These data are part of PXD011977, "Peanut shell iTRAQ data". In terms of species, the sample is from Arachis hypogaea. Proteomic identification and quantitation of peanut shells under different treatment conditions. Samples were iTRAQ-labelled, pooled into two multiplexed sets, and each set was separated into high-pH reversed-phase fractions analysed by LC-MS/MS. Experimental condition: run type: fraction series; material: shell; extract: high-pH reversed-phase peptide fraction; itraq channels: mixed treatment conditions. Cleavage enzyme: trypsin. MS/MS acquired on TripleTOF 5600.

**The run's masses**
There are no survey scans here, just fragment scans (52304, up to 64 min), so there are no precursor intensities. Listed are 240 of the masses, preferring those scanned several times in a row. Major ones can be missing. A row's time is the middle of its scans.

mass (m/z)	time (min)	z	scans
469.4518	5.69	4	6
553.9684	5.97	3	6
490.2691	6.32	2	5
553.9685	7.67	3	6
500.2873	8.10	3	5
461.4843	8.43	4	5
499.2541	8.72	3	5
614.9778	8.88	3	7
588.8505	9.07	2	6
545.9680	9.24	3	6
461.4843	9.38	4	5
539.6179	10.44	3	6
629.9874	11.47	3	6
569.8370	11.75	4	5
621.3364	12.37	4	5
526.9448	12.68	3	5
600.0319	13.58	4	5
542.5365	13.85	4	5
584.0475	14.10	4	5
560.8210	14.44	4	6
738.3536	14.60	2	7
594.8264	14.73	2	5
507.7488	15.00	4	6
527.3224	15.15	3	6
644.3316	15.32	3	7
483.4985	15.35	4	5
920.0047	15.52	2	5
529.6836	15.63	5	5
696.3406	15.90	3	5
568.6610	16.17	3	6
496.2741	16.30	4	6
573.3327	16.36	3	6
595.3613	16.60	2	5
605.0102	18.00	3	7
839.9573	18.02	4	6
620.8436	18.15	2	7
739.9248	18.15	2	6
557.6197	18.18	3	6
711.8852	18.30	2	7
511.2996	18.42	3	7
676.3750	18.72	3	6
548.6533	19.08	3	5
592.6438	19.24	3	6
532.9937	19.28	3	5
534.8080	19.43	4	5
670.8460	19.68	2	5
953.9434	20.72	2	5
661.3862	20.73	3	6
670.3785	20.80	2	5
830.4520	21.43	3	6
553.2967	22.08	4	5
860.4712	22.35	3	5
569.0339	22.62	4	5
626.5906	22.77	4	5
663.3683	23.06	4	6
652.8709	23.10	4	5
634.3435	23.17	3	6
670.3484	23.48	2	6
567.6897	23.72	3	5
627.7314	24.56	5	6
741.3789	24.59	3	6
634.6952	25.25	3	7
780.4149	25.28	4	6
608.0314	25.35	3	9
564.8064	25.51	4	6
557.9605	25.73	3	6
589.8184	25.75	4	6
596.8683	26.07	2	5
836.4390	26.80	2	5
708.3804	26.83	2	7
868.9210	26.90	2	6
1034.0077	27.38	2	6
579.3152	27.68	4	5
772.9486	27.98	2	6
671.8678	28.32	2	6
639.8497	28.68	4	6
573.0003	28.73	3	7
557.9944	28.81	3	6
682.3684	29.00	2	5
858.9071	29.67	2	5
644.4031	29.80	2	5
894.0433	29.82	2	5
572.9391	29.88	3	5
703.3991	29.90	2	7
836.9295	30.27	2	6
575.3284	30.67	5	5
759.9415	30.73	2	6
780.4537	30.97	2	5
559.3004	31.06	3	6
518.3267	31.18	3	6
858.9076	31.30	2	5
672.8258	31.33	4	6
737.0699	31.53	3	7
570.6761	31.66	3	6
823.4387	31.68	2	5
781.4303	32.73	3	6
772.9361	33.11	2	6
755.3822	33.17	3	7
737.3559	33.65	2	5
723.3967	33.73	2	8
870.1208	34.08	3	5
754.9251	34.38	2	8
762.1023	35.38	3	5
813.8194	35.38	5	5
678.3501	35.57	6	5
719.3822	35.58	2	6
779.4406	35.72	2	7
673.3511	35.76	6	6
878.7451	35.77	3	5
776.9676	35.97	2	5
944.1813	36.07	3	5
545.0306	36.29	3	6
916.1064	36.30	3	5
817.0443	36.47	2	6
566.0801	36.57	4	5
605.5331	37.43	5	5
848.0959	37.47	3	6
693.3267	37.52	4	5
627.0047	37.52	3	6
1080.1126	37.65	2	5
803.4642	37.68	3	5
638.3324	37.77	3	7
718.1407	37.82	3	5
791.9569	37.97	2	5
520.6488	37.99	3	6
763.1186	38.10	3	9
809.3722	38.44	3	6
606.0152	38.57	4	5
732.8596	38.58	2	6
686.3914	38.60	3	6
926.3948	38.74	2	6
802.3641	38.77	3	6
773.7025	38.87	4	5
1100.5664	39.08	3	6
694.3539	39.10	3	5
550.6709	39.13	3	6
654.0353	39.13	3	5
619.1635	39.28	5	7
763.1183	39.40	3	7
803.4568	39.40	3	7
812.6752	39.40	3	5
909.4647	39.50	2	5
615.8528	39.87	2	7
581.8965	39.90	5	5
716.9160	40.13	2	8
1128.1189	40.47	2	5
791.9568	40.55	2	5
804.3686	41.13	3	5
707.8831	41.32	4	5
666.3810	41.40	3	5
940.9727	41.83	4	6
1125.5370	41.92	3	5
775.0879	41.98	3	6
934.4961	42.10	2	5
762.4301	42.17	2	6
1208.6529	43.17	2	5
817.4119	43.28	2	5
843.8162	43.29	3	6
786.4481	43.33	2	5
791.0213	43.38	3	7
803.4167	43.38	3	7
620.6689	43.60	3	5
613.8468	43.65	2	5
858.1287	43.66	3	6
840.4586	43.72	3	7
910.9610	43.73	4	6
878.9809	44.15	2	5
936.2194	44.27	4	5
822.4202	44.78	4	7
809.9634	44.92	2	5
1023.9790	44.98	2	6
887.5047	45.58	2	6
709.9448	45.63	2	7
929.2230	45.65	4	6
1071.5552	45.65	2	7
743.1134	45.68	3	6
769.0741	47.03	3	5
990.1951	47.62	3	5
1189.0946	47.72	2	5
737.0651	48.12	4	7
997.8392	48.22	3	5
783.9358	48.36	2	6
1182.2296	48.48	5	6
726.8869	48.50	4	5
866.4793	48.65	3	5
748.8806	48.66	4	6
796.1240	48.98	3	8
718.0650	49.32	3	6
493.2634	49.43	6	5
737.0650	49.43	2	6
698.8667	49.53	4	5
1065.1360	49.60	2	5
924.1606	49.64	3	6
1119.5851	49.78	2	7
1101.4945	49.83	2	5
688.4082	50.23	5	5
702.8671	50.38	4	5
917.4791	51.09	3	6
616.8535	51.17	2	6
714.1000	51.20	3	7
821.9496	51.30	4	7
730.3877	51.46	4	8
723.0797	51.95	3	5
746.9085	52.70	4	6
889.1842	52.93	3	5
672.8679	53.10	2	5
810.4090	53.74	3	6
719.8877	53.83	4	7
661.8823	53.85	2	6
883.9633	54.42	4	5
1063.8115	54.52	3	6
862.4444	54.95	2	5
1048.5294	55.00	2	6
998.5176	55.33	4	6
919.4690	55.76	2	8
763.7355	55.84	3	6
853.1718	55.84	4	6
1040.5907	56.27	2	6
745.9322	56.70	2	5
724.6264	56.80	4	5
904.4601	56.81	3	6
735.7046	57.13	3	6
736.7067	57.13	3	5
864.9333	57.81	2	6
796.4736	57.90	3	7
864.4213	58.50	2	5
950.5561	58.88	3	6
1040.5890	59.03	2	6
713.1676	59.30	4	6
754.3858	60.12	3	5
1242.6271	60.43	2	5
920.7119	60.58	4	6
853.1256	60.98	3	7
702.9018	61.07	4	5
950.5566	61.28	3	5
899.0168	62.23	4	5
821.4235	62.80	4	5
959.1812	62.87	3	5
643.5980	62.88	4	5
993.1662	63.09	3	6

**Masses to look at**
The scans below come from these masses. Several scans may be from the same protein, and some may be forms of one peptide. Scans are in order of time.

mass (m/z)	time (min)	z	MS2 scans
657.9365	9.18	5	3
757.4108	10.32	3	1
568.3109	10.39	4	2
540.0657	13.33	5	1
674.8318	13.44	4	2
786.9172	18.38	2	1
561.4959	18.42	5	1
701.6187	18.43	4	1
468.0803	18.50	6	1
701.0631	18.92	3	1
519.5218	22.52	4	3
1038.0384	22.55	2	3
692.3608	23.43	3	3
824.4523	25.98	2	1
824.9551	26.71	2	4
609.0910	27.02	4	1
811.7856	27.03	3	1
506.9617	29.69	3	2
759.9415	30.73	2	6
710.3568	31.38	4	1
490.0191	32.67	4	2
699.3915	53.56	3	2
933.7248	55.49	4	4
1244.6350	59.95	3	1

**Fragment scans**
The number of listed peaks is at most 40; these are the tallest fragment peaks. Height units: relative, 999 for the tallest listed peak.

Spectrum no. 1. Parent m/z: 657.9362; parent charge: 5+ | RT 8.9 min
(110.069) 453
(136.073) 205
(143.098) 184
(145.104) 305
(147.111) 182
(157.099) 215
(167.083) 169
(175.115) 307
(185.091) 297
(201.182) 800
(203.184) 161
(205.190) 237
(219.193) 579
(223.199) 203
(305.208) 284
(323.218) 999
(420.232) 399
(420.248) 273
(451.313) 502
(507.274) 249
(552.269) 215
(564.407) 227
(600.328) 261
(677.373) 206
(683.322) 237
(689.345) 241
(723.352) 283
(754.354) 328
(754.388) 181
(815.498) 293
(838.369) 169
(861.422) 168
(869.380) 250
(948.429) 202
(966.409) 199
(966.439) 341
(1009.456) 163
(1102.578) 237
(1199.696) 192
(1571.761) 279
Labelled peaks:
ion	m/z
immonium H	110.069
tag ion	305.208
b1	420.232
y1	451.313
b2	507.274
y2	564.407
y9^2	600.328
internal DEK[iTRAQ8plex]	677.373
b4	723.352
y5	815.498
b5	838.369
b9	1571.761
What it could be:
1) [iTRAQ8plex]-DSTDN[Deamidated]GDEK[iTRAQ8plex]VESAEPSAEGGHLK[iTRAQ8plex], probability 0.90

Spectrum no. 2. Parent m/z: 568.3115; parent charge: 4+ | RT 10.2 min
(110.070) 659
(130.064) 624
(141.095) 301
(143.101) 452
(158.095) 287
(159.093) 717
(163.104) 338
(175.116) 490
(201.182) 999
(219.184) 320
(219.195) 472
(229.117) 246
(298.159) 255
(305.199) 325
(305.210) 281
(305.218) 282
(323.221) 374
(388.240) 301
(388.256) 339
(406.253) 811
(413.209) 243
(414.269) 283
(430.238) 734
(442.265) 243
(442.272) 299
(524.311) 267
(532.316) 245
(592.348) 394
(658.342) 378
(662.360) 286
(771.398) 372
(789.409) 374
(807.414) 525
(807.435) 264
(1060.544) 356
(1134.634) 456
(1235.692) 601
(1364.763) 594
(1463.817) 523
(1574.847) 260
Labelled peaks:
ion	m/z
y1-17	158.095
immonium W	159.093
y1	175.116
internal VE	229.117
tag ion	305.210
b1	406.253
y4-17	413.209
y4	430.238
y7^2	524.311
b2	592.348
b4-18	789.409
b4	807.435
y8	1134.634
y9	1235.692
y10	1364.763
y11	1463.817
y12-17	1574.847
What it could be:
1) [iTRAQ8plex]-TWSQVETSGQK[iTRAQ8plex]PSAR, probability 0.99

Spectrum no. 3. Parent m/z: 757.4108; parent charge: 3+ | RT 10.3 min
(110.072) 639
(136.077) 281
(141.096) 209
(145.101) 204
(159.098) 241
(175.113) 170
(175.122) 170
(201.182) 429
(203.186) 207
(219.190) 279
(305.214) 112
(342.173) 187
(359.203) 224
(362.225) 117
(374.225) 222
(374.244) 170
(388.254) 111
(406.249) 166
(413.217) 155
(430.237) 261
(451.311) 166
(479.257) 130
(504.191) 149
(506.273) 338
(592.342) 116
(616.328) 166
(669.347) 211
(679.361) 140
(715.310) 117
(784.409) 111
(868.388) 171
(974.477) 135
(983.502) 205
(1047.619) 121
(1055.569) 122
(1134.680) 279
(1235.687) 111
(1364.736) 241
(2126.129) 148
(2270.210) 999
Same neutral mass as scan 2, in a different charge state and at about the same time. Recurring here: that scan's b2, y1, y4, y9 and y10.
Labelled peaks:
ion	m/z
y1	175.122
y4-17	413.217
y4	430.237
b2	592.342
b3	679.361
y7	1047.619
y9	1235.687
y10	1364.736
prec	2270.210
What it could be:
1) [iTRAQ8plex]-TWSQVETSGQK[iTRAQ8plex]PSAR, probability 0.99

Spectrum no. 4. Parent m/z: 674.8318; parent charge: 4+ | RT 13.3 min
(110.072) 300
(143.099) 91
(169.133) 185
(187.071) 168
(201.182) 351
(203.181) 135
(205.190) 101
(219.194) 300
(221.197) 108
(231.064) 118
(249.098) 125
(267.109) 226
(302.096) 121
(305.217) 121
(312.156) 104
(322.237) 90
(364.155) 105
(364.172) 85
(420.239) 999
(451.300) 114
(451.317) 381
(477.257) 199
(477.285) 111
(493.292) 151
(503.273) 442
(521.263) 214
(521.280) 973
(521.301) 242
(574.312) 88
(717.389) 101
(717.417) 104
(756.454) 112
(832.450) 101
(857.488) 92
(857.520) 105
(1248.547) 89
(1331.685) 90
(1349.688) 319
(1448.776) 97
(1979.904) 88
Labelled peaks:
ion	m/z
immonium H	110.072
internal GE	187.071
internal EH-18	249.098
internal EH	267.109
internal DGE	302.096
internal PVD	312.156
b1	420.239
y1	451.317
a2	493.292
b2-18	503.273
b2	521.280
b4	717.417
y4	756.454
b5	832.450
y5	857.488
b9	1248.547
y9-18	1331.685
y9	1349.688
y10	1448.776
y15	1979.904
What it could be:
1) [iTRAQ8plex]-DTPVDDGEDVPEHETGTFK[iTRAQ8plex], probability 0.99

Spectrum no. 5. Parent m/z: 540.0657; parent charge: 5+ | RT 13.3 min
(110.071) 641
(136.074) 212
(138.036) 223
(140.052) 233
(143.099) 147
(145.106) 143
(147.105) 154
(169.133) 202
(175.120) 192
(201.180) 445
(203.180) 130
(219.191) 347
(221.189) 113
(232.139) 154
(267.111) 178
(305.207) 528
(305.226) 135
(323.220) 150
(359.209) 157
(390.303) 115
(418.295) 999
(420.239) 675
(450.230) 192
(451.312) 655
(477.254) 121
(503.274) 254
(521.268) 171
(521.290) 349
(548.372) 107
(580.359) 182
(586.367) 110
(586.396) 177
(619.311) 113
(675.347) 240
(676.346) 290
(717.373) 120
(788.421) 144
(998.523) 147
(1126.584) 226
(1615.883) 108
The same neutral mass as scan 4, in a different charge state and at about the same time. Shared peaks include scan 4's b1, b2 and y1.
Labelled peaks:
ion	m/z
immonium H	110.071
b1	420.239
y1	451.312
b2-18	503.274
b2	521.290
y9^2	675.347
What it could be:
1) [iTRAQ8plex]-DTPVDDGEDVPEHETGTFK[iTRAQ8plex], probability 0.60
2) other, probability 0.40

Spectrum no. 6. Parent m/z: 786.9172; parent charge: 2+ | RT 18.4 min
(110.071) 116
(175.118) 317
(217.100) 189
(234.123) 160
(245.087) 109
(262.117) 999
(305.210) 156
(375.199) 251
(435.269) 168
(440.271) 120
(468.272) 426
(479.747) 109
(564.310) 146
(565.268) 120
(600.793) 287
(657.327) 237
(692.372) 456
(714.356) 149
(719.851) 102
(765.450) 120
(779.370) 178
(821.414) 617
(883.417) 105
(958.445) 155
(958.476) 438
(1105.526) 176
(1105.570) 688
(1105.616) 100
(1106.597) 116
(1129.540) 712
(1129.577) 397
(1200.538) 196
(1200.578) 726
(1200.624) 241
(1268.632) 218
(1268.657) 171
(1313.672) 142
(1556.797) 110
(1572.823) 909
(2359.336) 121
Labelled peaks:
ion	m/z
y1	175.118
tag ion	305.210
b1	468.272
y9	1105.570
b8-17	1268.632
prec	1572.823
What it could be:
1) [iTRAQ8plex]-YPQDVYSQIR, probability 0.60
2) other, probability 0.40

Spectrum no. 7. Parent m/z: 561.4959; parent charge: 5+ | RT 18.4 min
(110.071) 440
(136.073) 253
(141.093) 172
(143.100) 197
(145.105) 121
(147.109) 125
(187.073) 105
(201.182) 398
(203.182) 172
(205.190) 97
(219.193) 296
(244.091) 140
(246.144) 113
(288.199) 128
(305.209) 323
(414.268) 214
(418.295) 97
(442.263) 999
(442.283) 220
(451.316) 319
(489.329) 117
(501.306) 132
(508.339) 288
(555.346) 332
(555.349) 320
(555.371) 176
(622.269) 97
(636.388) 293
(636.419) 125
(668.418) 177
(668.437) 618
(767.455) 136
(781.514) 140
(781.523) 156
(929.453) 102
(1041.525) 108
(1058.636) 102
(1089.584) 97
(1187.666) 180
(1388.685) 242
Labelled peaks:
ion	m/z
immonium H	110.071
immonium Y	136.073
internal DQ	244.091
tag ion	305.209
b1	442.263
y1	451.316
b6^2	501.306
y2	508.339
b2	555.349
y4	636.388
b3	668.437
b4	781.523
b7	1058.636
y8	1089.584
b8	1187.666
y11	1388.685
What it could be:
1) [iTRAQ8plex]-HIILYGGEIDPSDQGHMGAGK[iTRAQ8plex], probability 0.99

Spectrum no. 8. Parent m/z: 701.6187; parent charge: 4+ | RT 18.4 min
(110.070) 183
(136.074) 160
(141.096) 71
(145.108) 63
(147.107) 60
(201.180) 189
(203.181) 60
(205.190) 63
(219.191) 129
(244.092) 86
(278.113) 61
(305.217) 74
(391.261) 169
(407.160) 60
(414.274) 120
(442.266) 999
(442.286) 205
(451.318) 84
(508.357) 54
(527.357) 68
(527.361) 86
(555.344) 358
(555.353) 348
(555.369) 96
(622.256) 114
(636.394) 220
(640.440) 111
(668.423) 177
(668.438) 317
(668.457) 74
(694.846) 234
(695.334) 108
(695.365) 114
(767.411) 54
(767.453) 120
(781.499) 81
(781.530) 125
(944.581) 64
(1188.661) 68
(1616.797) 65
The same neutral mass as scan 7, at another charge and at about the same time. Recurring here: scan 7's b1, b2, b3, b4, y1 and y4.
Labelled peaks:
ion	m/z
immonium H	110.070
immonium Y	136.074
internal DQ	244.092
internal YGG	278.113
b4^2	391.261
a1	414.274
b1	442.266
y1	451.318
a2	527.361
b2	555.353
internal PSDQGH	622.256
y4	636.394
a3	640.440
b3	668.438
y11^2	694.846
b4	781.530
b5	944.581
y13	1616.797
What it could be:
1) [iTRAQ8plex]-HIILYGGEIDPSDQGHMGAGK[iTRAQ8plex], probability 0.99

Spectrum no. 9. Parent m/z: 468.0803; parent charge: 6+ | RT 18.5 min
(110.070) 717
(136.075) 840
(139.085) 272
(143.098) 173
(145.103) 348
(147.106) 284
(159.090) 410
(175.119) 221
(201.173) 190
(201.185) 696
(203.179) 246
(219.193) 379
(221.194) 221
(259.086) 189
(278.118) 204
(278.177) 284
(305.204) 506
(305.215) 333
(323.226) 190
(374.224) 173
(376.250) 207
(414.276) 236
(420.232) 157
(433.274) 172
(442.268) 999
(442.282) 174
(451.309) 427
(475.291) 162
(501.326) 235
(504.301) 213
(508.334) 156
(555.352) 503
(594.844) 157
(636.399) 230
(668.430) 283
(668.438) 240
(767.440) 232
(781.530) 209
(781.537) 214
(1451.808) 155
Same neutral mass as scan 7, in a different charge state and at about the same time. The peaks in common include scan 7's b1, b2, b3, b4, y1, y2 and y4.
Labelled peaks:
ion	m/z
immonium H	110.070
immonium Y	136.075
b2^2	278.177
a1	414.276
b1	442.268
y1	451.309
y2	508.334
b2	555.352
y4	636.399
b3	668.438
y5	767.440
b4	781.530
What it could be:
1) [iTRAQ8plex]-HIILYGGEIDPSDQGHMGAGK[iTRAQ8plex], probability 0.90

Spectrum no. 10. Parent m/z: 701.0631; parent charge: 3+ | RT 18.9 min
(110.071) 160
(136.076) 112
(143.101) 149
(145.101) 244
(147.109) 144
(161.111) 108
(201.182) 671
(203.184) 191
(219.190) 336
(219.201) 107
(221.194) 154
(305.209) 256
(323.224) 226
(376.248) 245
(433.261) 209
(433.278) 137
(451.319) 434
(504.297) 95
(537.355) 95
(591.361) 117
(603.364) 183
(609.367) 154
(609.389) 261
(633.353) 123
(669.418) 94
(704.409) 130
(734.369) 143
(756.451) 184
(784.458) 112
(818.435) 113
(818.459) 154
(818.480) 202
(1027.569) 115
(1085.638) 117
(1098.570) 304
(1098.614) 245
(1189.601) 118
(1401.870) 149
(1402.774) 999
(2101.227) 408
Labelled peaks:
ion	m/z
immonium H	110.071
immonium Y	136.076
y1	451.319
y3	609.389
b8^2	633.353
y10^2	704.409
b6	1027.569
What it could be:
1) [iTRAQ8plex]-LFEIYGTHRATGK[iTRAQ8plex], probability 0.45
2) [iTRAQ8plex]-QAVTNPTNTLFGTK[iTRAQ8plex] isolated at M+1, probability 0.20
3) other, probability 0.35
The evidence is split between these peptides.

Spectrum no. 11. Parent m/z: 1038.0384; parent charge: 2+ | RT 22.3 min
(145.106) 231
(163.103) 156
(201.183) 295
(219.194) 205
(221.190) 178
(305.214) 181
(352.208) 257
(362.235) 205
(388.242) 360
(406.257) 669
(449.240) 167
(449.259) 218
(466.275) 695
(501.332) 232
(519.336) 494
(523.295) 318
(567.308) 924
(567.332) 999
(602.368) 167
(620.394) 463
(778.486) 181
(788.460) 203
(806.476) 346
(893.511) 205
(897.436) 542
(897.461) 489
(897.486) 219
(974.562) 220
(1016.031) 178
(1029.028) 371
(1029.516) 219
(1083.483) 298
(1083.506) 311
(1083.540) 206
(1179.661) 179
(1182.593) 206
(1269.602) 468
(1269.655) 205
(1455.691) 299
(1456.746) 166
Labelled peaks:
ion	m/z
tag ion	305.214
b1	406.257
y4-17	449.259
y4	466.275
b2-18	501.332
b2	519.336
y5	567.332
b3	620.394
b4-18	788.460
b4	806.476
b5	893.511
y9	897.436
b6-18	974.562
prec-18^2	1029.028
prec-17^2	1029.516
y11	1083.506
y12	1182.593
y13	1269.602
y14	1455.691
What it could be:
1) [iTRAQ8plex]-TLTWSVADASGDTPPPR, probability 0.99

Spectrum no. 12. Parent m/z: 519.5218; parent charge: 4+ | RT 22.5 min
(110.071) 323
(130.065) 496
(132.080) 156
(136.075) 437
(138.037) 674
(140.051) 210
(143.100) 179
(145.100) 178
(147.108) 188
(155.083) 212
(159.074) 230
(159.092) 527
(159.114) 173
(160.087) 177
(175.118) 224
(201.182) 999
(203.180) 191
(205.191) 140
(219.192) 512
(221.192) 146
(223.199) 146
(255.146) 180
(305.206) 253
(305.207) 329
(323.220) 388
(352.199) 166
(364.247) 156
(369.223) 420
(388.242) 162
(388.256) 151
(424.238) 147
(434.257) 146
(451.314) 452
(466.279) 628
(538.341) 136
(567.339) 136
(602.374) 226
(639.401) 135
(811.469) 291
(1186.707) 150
Labelled peaks:
ion	m/z
immonium W	159.092
y1	175.118
y2-17	255.146
y3-17	352.199
y3	369.223
y4	466.279
b3-18	602.374
What it could be:
1) [iTRAQ8plex]-TLTWSVADASGDTPPPR, probability 0.60
2) other, probability 0.40

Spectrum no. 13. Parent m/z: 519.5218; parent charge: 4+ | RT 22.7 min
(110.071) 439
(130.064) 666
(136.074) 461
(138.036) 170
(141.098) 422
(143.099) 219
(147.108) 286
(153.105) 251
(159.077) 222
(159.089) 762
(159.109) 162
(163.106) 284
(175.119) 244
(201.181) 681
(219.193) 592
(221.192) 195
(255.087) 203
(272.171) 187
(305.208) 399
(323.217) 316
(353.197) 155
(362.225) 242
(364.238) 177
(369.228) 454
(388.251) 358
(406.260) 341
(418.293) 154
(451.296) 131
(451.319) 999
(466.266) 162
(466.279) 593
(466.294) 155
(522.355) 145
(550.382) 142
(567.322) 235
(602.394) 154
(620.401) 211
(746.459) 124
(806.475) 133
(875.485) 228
Same neutral mass as scan 11, at another charge and at about the same time. The peaks in common include that scan's b1, b3, b4, y4 and y5.
Labelled peaks:
ion	m/z
y1	175.119
y2	272.171
y3	369.228
b1	406.260
y4	466.279
y5	567.322
b3	620.401
b4	806.475
b5-18	875.485
What it could be:
1) [iTRAQ8plex]-TLTWSVADASGDTPPPR, probability 0.99

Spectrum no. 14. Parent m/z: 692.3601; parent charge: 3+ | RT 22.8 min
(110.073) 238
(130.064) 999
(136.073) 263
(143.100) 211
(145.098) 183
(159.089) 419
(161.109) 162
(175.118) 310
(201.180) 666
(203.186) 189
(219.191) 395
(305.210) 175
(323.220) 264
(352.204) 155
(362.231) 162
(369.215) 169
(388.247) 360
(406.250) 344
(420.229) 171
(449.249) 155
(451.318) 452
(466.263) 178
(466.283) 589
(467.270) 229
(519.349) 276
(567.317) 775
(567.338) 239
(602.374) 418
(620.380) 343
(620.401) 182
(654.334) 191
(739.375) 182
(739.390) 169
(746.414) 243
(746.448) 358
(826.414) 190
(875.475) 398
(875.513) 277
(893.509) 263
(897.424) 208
Same neutral mass as scan 13, in a different charge state and at about the same time. Shared peaks include scan 13's b3, y1, y4 and y5.
Labelled peaks:
ion	m/z
immonium W	159.089
y1	175.118
y3-17	352.204
y4-17	449.249
y4	466.283
b2	519.349
y5	567.317
b3-18	602.374
b3	620.401
y7	739.375
y8	826.414
b5-18	875.513
b5	893.509
What it could be:
1) [iTRAQ8plex]-TLTWSVADASGDTPPPR, probability 0.99

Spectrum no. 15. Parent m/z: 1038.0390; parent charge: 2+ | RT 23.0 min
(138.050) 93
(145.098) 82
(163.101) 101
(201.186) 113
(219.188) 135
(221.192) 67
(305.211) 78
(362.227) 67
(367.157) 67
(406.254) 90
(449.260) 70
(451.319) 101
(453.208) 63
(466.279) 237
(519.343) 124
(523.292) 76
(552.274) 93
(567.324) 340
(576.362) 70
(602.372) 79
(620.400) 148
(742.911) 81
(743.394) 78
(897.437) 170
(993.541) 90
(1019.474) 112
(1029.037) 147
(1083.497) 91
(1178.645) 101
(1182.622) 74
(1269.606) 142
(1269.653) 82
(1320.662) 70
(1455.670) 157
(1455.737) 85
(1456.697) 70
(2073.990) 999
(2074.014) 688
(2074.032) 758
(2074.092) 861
Same precursor as scan 11. The peaks in common include that scan's b2, b3, y4, y5, y9, y11, y13 and y14.
Labelled peaks:
ion	m/z
tag ion	305.211
b1	406.254
y4	466.279
b2	519.343
y5	567.324
b3-18	602.372
b3	620.400
y9	897.437
prec-18^2	1029.037
y11	1083.497
b8	1178.645
y13	1269.606
y14	1455.670
What it could be:
1) [iTRAQ8plex]-TLTWSVADASGDTPPPR, probability 0.99

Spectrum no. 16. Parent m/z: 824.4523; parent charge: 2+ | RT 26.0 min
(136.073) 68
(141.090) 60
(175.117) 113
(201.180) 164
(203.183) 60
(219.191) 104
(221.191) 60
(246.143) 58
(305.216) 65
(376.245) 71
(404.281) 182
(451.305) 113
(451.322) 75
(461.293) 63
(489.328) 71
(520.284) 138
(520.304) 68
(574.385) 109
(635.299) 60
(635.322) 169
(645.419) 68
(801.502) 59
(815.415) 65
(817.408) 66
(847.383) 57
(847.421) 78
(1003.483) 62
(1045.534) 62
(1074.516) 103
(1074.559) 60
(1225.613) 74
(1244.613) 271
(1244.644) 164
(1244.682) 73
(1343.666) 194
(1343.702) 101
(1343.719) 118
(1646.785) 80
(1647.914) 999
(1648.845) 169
Labelled peaks:
ion	m/z
y1	175.117
b1	404.281
b2	461.293
y4	520.284
b3	574.385
y5	635.322
b4	645.419
b6	801.502
y7	847.383
y9	1003.483
y10	1074.516
y12	1244.644
What it could be:
1) [iTRAQ8plex]-VGIAGVPDDTLMR, probability 0.99

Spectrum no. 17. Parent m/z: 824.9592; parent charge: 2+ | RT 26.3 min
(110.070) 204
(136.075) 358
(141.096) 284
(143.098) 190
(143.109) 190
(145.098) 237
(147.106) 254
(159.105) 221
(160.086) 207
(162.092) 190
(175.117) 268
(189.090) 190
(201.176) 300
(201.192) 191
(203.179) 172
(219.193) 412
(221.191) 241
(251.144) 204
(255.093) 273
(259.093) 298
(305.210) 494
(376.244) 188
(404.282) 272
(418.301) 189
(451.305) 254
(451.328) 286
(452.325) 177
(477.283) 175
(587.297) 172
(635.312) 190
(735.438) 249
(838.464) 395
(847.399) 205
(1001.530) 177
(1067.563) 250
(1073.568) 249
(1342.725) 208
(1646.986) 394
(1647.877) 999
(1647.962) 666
Labelled peaks:
ion	m/z
y1	175.117
tag ion	305.210
b1	404.282
y5	635.312
y7	847.399
b11	1342.725
What it could be:
1) [iTRAQ8plex]-VGIAGVPDDTLMR isolated at M+1, probability 0.50
2) other, probability 0.50

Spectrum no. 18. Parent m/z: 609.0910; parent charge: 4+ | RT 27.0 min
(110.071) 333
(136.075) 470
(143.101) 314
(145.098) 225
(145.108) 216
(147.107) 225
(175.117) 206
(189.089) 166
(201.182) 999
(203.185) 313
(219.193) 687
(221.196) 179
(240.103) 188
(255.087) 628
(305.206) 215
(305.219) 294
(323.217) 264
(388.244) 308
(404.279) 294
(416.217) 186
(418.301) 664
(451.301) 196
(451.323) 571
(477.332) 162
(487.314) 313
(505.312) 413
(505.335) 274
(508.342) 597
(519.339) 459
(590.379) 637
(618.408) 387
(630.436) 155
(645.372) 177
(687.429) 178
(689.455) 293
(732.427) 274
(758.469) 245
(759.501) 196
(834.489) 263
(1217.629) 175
Labelled peaks:
ion	m/z
immonium H	110.071
b1	418.301
y1	451.323
a2	477.332
b2-18	487.314
b2	505.335
y2	508.342
b3	618.408
b4-18	687.429
y4	732.427
b5	834.489
What it could be:
1) [iTRAQ8plex]-LSLSEQQLENAALSHGK[iTRAQ8plex], probability 0.90

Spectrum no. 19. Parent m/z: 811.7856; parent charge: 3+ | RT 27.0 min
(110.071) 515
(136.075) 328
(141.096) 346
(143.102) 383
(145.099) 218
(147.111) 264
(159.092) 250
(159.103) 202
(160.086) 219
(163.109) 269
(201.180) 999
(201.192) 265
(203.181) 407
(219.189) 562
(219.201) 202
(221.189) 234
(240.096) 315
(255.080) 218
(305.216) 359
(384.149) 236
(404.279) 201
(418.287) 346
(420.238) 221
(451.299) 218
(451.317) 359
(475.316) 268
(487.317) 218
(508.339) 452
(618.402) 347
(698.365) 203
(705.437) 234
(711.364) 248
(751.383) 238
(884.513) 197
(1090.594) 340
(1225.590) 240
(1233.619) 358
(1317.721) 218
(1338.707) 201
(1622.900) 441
Same neutral mass as scan 18, in a different charge state and at about the same time. Recurring here: scan 18's b3, y1 and y2.
Labelled peaks:
ion	m/z
immonium H	110.071
b1	418.287
y1	451.317
b2-18	487.317
y2	508.339
b3	618.402
b4	705.437
b7	1090.594
What it could be:
1) [iTRAQ8plex]-LSLSEQQLENAALSHGK[iTRAQ8plex], probability 0.90

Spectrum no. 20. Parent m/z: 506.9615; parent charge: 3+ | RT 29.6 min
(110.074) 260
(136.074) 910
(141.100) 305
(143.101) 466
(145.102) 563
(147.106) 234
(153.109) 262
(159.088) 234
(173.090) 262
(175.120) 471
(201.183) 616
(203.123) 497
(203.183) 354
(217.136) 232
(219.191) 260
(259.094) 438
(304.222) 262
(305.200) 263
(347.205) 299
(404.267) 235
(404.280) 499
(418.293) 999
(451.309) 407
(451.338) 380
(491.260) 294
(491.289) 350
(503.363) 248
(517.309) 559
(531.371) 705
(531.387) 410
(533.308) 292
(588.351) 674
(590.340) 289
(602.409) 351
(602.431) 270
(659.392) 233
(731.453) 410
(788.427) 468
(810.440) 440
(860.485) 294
Labelled peaks:
ion	m/z
y1	175.120
y3	347.205
b1	418.293
y5	517.309
b2	531.387
y6	588.351
b3	602.409
y7	659.392
b4	731.453
y8	788.427
What it could be:
1) [iTRAQ8plex]-LLAEEAAGLTAR, probability 0.99

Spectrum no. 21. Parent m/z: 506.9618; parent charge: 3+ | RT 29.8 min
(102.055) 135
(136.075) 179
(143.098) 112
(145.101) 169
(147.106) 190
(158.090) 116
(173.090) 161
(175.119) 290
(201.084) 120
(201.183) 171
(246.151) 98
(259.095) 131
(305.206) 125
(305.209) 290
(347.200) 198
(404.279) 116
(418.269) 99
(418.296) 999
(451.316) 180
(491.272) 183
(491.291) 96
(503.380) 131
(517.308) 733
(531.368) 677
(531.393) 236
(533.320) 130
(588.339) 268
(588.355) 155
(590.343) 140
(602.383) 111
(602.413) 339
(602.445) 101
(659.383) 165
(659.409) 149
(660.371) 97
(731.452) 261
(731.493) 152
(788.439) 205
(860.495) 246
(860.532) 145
Same precursor as scan 20 and at about the same time. Recurring here: scan 20's b3, b4, y1, y3, y5, y6, y7 and y8.
Labelled peaks:
ion	m/z
immonium E	102.055
y1-17	158.090
internal TA	173.090
y1	175.119
tag ion	305.209
y3	347.200
b1	418.296
a2	503.380
y5	517.308
y6	588.339
b3	602.413
y7	659.383
b4	731.452
y8	788.439
b5	860.495
What it could be:
1) [iTRAQ8plex]-LLAEEAAGLTAR, probability 0.99

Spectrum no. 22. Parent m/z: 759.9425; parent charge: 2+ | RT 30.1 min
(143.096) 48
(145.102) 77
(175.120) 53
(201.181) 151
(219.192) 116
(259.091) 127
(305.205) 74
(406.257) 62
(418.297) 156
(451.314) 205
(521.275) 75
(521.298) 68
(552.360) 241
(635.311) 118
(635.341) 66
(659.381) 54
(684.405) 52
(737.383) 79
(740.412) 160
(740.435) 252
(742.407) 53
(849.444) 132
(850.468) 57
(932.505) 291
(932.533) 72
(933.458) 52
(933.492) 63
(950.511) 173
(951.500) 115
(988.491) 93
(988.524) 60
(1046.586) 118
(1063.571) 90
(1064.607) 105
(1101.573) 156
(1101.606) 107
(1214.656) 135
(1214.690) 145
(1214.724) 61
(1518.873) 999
The same neutral mass as scan 21, in a different charge state and at about the same time. Recurring here: scan 21's b1, y1 and y7.
Labelled peaks:
ion	m/z
y1	175.120
b1	418.297
y7	659.381
y10	988.491
y11	1101.606
prec	1518.873
What it could be:
1) [iTRAQ8plex]-LLAEEAAGLTAR, probability 0.90

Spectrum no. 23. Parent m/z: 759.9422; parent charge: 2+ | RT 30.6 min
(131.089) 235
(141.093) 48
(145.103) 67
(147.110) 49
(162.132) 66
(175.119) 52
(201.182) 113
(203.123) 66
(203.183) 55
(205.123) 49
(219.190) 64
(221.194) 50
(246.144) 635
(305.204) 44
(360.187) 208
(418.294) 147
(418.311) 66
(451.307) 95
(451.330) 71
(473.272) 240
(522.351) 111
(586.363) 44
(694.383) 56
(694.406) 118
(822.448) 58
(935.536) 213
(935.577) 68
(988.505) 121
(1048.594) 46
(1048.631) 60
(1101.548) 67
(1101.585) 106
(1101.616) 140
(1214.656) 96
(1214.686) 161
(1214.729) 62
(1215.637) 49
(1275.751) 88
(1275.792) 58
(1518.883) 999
Same precursor as scan 22 and at about the same time. Shared peaks include scan 22's b1, y1, y10 and y11.
Labelled peaks:
ion	m/z
y1	175.119
b1	418.294
y10	988.505
y11	1101.585
prec	1518.883
What it could be:
1) [iTRAQ8plex]-LLAEEAAGLTAR, probability 0.90

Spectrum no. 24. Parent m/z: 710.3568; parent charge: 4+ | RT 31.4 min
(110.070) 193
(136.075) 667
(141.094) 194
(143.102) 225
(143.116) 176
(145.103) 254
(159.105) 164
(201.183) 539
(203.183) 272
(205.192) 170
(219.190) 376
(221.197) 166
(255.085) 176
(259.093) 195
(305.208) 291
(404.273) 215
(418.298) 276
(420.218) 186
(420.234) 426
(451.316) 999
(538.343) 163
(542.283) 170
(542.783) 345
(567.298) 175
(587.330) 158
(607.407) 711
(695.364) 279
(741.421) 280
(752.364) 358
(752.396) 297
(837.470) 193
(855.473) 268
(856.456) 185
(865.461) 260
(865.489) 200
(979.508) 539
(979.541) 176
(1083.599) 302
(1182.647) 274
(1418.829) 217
Labelled peaks:
ion	m/z
immonium Y	136.075
tag ion	305.208
b1	420.234
y1	451.316
b2	567.298
y3	607.407
b3	695.364
b4	752.396
a5	837.470
b5	865.461
b6	979.508
What it could be:
1) [iTRAQ8plex]-DFQGLNPNSFDGN[Deamidated]GNYSVGVK[iTRAQ8plex], probability 0.60
2) [iTRAQ8plex]-DFQGLNPNSFDGNGN[Deamidated]YSVGVK[iTRAQ8plex], probability 0.15
3) [iTRAQ8plex]-DFQGLNPN[Deamidated]SFDGNGNYSVGVK[iTRAQ8plex], probability 0.10
4) other, probability 0.15

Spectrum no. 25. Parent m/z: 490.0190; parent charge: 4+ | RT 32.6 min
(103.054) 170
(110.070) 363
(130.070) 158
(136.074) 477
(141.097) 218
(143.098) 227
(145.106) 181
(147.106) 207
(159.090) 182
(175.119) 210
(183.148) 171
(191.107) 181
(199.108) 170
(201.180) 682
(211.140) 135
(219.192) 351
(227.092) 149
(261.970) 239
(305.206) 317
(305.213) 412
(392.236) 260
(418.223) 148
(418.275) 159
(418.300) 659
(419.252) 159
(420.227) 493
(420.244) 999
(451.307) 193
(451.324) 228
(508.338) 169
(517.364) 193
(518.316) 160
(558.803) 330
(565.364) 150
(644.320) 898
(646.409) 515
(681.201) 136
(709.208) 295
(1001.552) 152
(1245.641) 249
Labelled peaks:
ion	m/z
immonium H	110.070
tag ion	305.213
b4^2	392.236
b1	418.300
y1	451.324
b2	517.364
b7^2	558.803
y2	565.364
b3	646.409
b8	1245.641
What it could be:
1) [iTRAQ8plex]-LVEHFADEFNK[iTRAQ8plex], probability 0.99

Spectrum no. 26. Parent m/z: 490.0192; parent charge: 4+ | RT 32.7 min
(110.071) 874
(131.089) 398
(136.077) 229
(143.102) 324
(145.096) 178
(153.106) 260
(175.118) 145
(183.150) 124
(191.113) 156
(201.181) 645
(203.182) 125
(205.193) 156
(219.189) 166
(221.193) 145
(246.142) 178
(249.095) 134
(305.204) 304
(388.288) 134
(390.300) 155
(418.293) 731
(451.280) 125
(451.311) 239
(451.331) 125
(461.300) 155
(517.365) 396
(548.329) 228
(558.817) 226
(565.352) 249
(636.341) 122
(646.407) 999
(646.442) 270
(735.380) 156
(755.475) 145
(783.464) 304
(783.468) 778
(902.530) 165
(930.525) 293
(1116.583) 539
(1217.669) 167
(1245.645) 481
The same precursor as scan 25 and at about the same time. The peaks in common include that scan's b1, b2, b3, b8 and y2.
Labelled peaks:
ion	m/z
immonium H	110.071
a1	390.300
b1	418.293
y1	451.311
b2	517.365
y2-17	548.329
y2	565.352
b3	646.407
b4	783.468
a5	902.530
b5	930.525
b7	1116.583
b8	1245.645
What it could be:
1) [iTRAQ8plex]-LVEHFADEFNK[iTRAQ8plex], probability 0.99

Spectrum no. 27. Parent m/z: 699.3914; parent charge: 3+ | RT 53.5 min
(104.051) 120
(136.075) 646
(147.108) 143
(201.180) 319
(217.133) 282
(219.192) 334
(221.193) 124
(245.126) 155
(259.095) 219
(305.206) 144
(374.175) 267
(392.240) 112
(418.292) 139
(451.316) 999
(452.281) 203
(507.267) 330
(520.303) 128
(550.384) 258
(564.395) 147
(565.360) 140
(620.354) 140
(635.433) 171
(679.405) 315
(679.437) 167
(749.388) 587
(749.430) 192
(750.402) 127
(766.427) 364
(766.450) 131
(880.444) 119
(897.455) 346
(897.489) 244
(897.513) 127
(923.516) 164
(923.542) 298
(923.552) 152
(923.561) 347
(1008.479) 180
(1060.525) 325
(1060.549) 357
Labelled peaks:
ion	m/z
immonium M	104.051
immonium Y	136.075
y1	451.316
b1	452.281
y2	550.384
b2	565.360
b3	679.405
y3	679.437
b4	766.450
b5-17	880.444
b5	897.489
y5	923.552
b6	1060.549
What it could be:
1) [iTRAQ8plex]-FLNSMYLPFEVK[iTRAQ8plex], probability 0.99

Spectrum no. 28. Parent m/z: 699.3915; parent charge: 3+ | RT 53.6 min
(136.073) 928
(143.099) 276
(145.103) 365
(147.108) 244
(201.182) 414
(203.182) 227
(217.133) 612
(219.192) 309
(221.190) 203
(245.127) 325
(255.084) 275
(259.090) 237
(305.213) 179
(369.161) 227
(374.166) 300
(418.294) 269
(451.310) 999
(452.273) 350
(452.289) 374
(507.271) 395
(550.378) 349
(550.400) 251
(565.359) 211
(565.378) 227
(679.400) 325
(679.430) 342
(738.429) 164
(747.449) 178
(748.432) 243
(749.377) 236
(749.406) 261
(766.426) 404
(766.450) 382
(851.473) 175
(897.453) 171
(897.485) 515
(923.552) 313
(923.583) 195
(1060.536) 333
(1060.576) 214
The same precursor as scan 27 and at about the same time. The peaks in common include scan 27's b3, b4, b5, b6, y1, y2, y3 and y5.
Labelled peaks:
ion	m/z
immonium Y	136.073
internal PF-28	217.133
internal PF	245.127
internal PFE	374.166
y1	451.310
b1	452.273
y2	550.378
b2	565.359
b3	679.400
y3	679.430
b4-18	748.432
b4-17	749.406
b4	766.450
b5	897.485
y5	923.552
b6	1060.536
What it could be:
1) [iTRAQ8plex]-FLNSMYLPFEVK[iTRAQ8plex], probability 0.99

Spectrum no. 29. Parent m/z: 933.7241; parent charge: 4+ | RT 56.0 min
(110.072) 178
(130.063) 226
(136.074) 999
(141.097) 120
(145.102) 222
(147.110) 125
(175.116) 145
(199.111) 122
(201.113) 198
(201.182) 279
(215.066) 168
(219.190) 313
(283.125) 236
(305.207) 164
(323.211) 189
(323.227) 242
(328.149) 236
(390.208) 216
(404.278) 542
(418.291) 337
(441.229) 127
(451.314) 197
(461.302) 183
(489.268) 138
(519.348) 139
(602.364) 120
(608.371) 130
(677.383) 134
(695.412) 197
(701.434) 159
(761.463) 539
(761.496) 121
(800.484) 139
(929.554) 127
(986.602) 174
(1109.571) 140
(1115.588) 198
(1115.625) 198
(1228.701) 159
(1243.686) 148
Labelled peaks: -
What it could be: unidentified

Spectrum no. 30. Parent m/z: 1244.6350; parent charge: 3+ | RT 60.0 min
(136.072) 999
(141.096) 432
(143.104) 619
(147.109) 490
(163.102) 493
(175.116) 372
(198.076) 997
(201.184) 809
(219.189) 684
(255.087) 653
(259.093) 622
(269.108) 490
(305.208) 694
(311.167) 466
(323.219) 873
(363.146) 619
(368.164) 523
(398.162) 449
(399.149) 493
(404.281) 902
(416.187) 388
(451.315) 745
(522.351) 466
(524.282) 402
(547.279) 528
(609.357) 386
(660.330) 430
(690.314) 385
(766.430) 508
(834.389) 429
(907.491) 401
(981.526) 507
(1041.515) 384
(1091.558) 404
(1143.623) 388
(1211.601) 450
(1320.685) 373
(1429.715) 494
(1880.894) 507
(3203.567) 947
Labelled peaks: -
What it could be: no reliable match

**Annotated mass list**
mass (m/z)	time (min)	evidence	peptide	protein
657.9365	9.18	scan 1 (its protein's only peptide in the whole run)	[iTRAQ8plex]-DSTDN[Deamidated]GDEK[iTRAQ8plex]VESAEPSAEGGHLK[iTRAQ8plex]	RanBD1 domain-containing protein (A0A445CIJ3) (rests on one peptide)
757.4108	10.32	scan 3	[iTRAQ8plex]-TWSQVETSGQK[iTRAQ8plex]PSAR	Nitrile-specifier protein (A0A444ZBG5)
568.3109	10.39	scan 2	[iTRAQ8plex]-TWSQVETSGQK[iTRAQ8plex]PSAR	Nitrile-specifier protein (A0A444ZBG5)
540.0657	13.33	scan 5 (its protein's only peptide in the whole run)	[iTRAQ8plex]-DTPVDDGEDVPEHETGTFK[iTRAQ8plex] (uncertain)	RanBD1 domain-containing protein (A0A445CIJ3), if the peptide is right (rests on one peptide)
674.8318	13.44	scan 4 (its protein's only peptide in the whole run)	[iTRAQ8plex]-DTPVDDGEDVPEHETGTFK[iTRAQ8plex]	RanBD1 domain-containing protein (A0A445CIJ3) (rests on one peptide)
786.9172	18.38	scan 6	[iTRAQ8plex]-YPQDVYSQIR (uncertain)	Heat shock 70 kDa protein 17 (A0A444ZBH3), if the peptide is right
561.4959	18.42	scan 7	[iTRAQ8plex]-HIILYGGEIDPSDQGHMGAGK[iTRAQ8plex]	Nitrile-specifier protein (A0A444ZBG5)
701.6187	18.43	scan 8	[iTRAQ8plex]-HIILYGGEIDPSDQGHMGAGK[iTRAQ8plex]	Nitrile-specifier protein (A0A444ZBG5)
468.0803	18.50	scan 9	[iTRAQ8plex]-HIILYGGEIDPSDQGHMGAGK[iTRAQ8plex]	Nitrile-specifier protein (A0A444ZBG5)
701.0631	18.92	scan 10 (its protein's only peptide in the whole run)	[iTRAQ8plex]-LFEIYGTHRATGK[iTRAQ8plex] (only a guess)	Myb/SANT-like domain-containing protein (A0A6B9VDI1), if the peptide is right (rests on one peptide)
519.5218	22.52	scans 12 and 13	[iTRAQ8plex]-TLTWSVADASGDTPPPR	Nitrile-specifier protein (A0A444ZBG5)
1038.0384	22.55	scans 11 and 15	[iTRAQ8plex]-TLTWSVADASGDTPPPR	Nitrile-specifier protein (A0A444ZBG5)
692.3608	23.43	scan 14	[iTRAQ8plex]-TLTWSVADASGDTPPPR	Nitrile-specifier protein (A0A444ZBG5)
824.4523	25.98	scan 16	[iTRAQ8plex]-VGIAGVPDDTLMR	Phosphoinositide phospholipase C (A0A445B7X5)
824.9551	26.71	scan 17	[iTRAQ8plex]-VGIAGVPDDTLMR isolated at M+1 (uncertain)	Phosphoinositide phospholipase C (A0A445B7X5), if the peptide is right
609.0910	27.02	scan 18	[iTRAQ8plex]-LSLSEQQLENAALSHGK[iTRAQ8plex]	Phosphoinositide phospholipase C (A0A445B7X5)
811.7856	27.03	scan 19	[iTRAQ8plex]-LSLSEQQLENAALSHGK[iTRAQ8plex]	Phosphoinositide phospholipase C (A0A445B7X5)
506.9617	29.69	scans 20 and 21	[iTRAQ8plex]-LLAEEAAGLTAR	Heat shock 70 kDa protein 17 (A0A444ZBH3)
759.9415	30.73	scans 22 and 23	[iTRAQ8plex]-LLAEEAAGLTAR	Heat shock 70 kDa protein 17 (A0A444ZBH3)
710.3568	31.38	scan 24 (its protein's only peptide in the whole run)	[iTRAQ8plex]-DFQGLNPNSFDGN[Deamidated]GNYSVGVK[iTRAQ8plex] (uncertain)	Large ribosomal subunit protein uL5c (A0A445DCY2) (rests on one peptide)
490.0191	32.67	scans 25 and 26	[iTRAQ8plex]-LVEHFADEFNK[iTRAQ8plex]	Heat shock 70 kDa protein 17 (A0A444ZBH3)
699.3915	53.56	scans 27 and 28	[iTRAQ8plex]-FLNSMYLPFEVK[iTRAQ8plex]	Heat shock 70 kDa protein 17 (A0A444ZBH3)
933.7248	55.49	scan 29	unknown	-
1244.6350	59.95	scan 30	unknown	-

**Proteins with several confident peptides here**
- Scans 1 and 4: 2 peptides of RanBD1 domain-containing protein (Ahy_A07g037366, A0A445CIJ3). These scans cover residues 23-41 and 202-224 of its 447 residues. Scan 5 may belong here too.
- Scans 2, 3, 7, 8, 9, 11, 13, 14 and 15: 3 peptides of Nitrile-specifier protein (Ahy_B04g068970, A0A444ZBG5). These scans cover residues 57-73, 209-223 and 234-254 of its 325 residues. Scan 12 may belong here too.
- Scans 16, 18 and 19: 2 peptides of Phosphoinositide phospholipase C (Ahy_A10g049788, A0A445B7X5). These scans cover residues 366-382 and 520-532 of its 616 residues. Scan 17 may belong here too.
- Scans 20, 21, 22, 23, 25, 26, 27 and 28: 3 peptides of Heat shock 70 kDa protein 17 (Ahy_B04g069022, A0A444ZBH3). These scans cover residues 75-86, 109-120 and 276-286 of its 901 residues. Scan 6 may belong here too.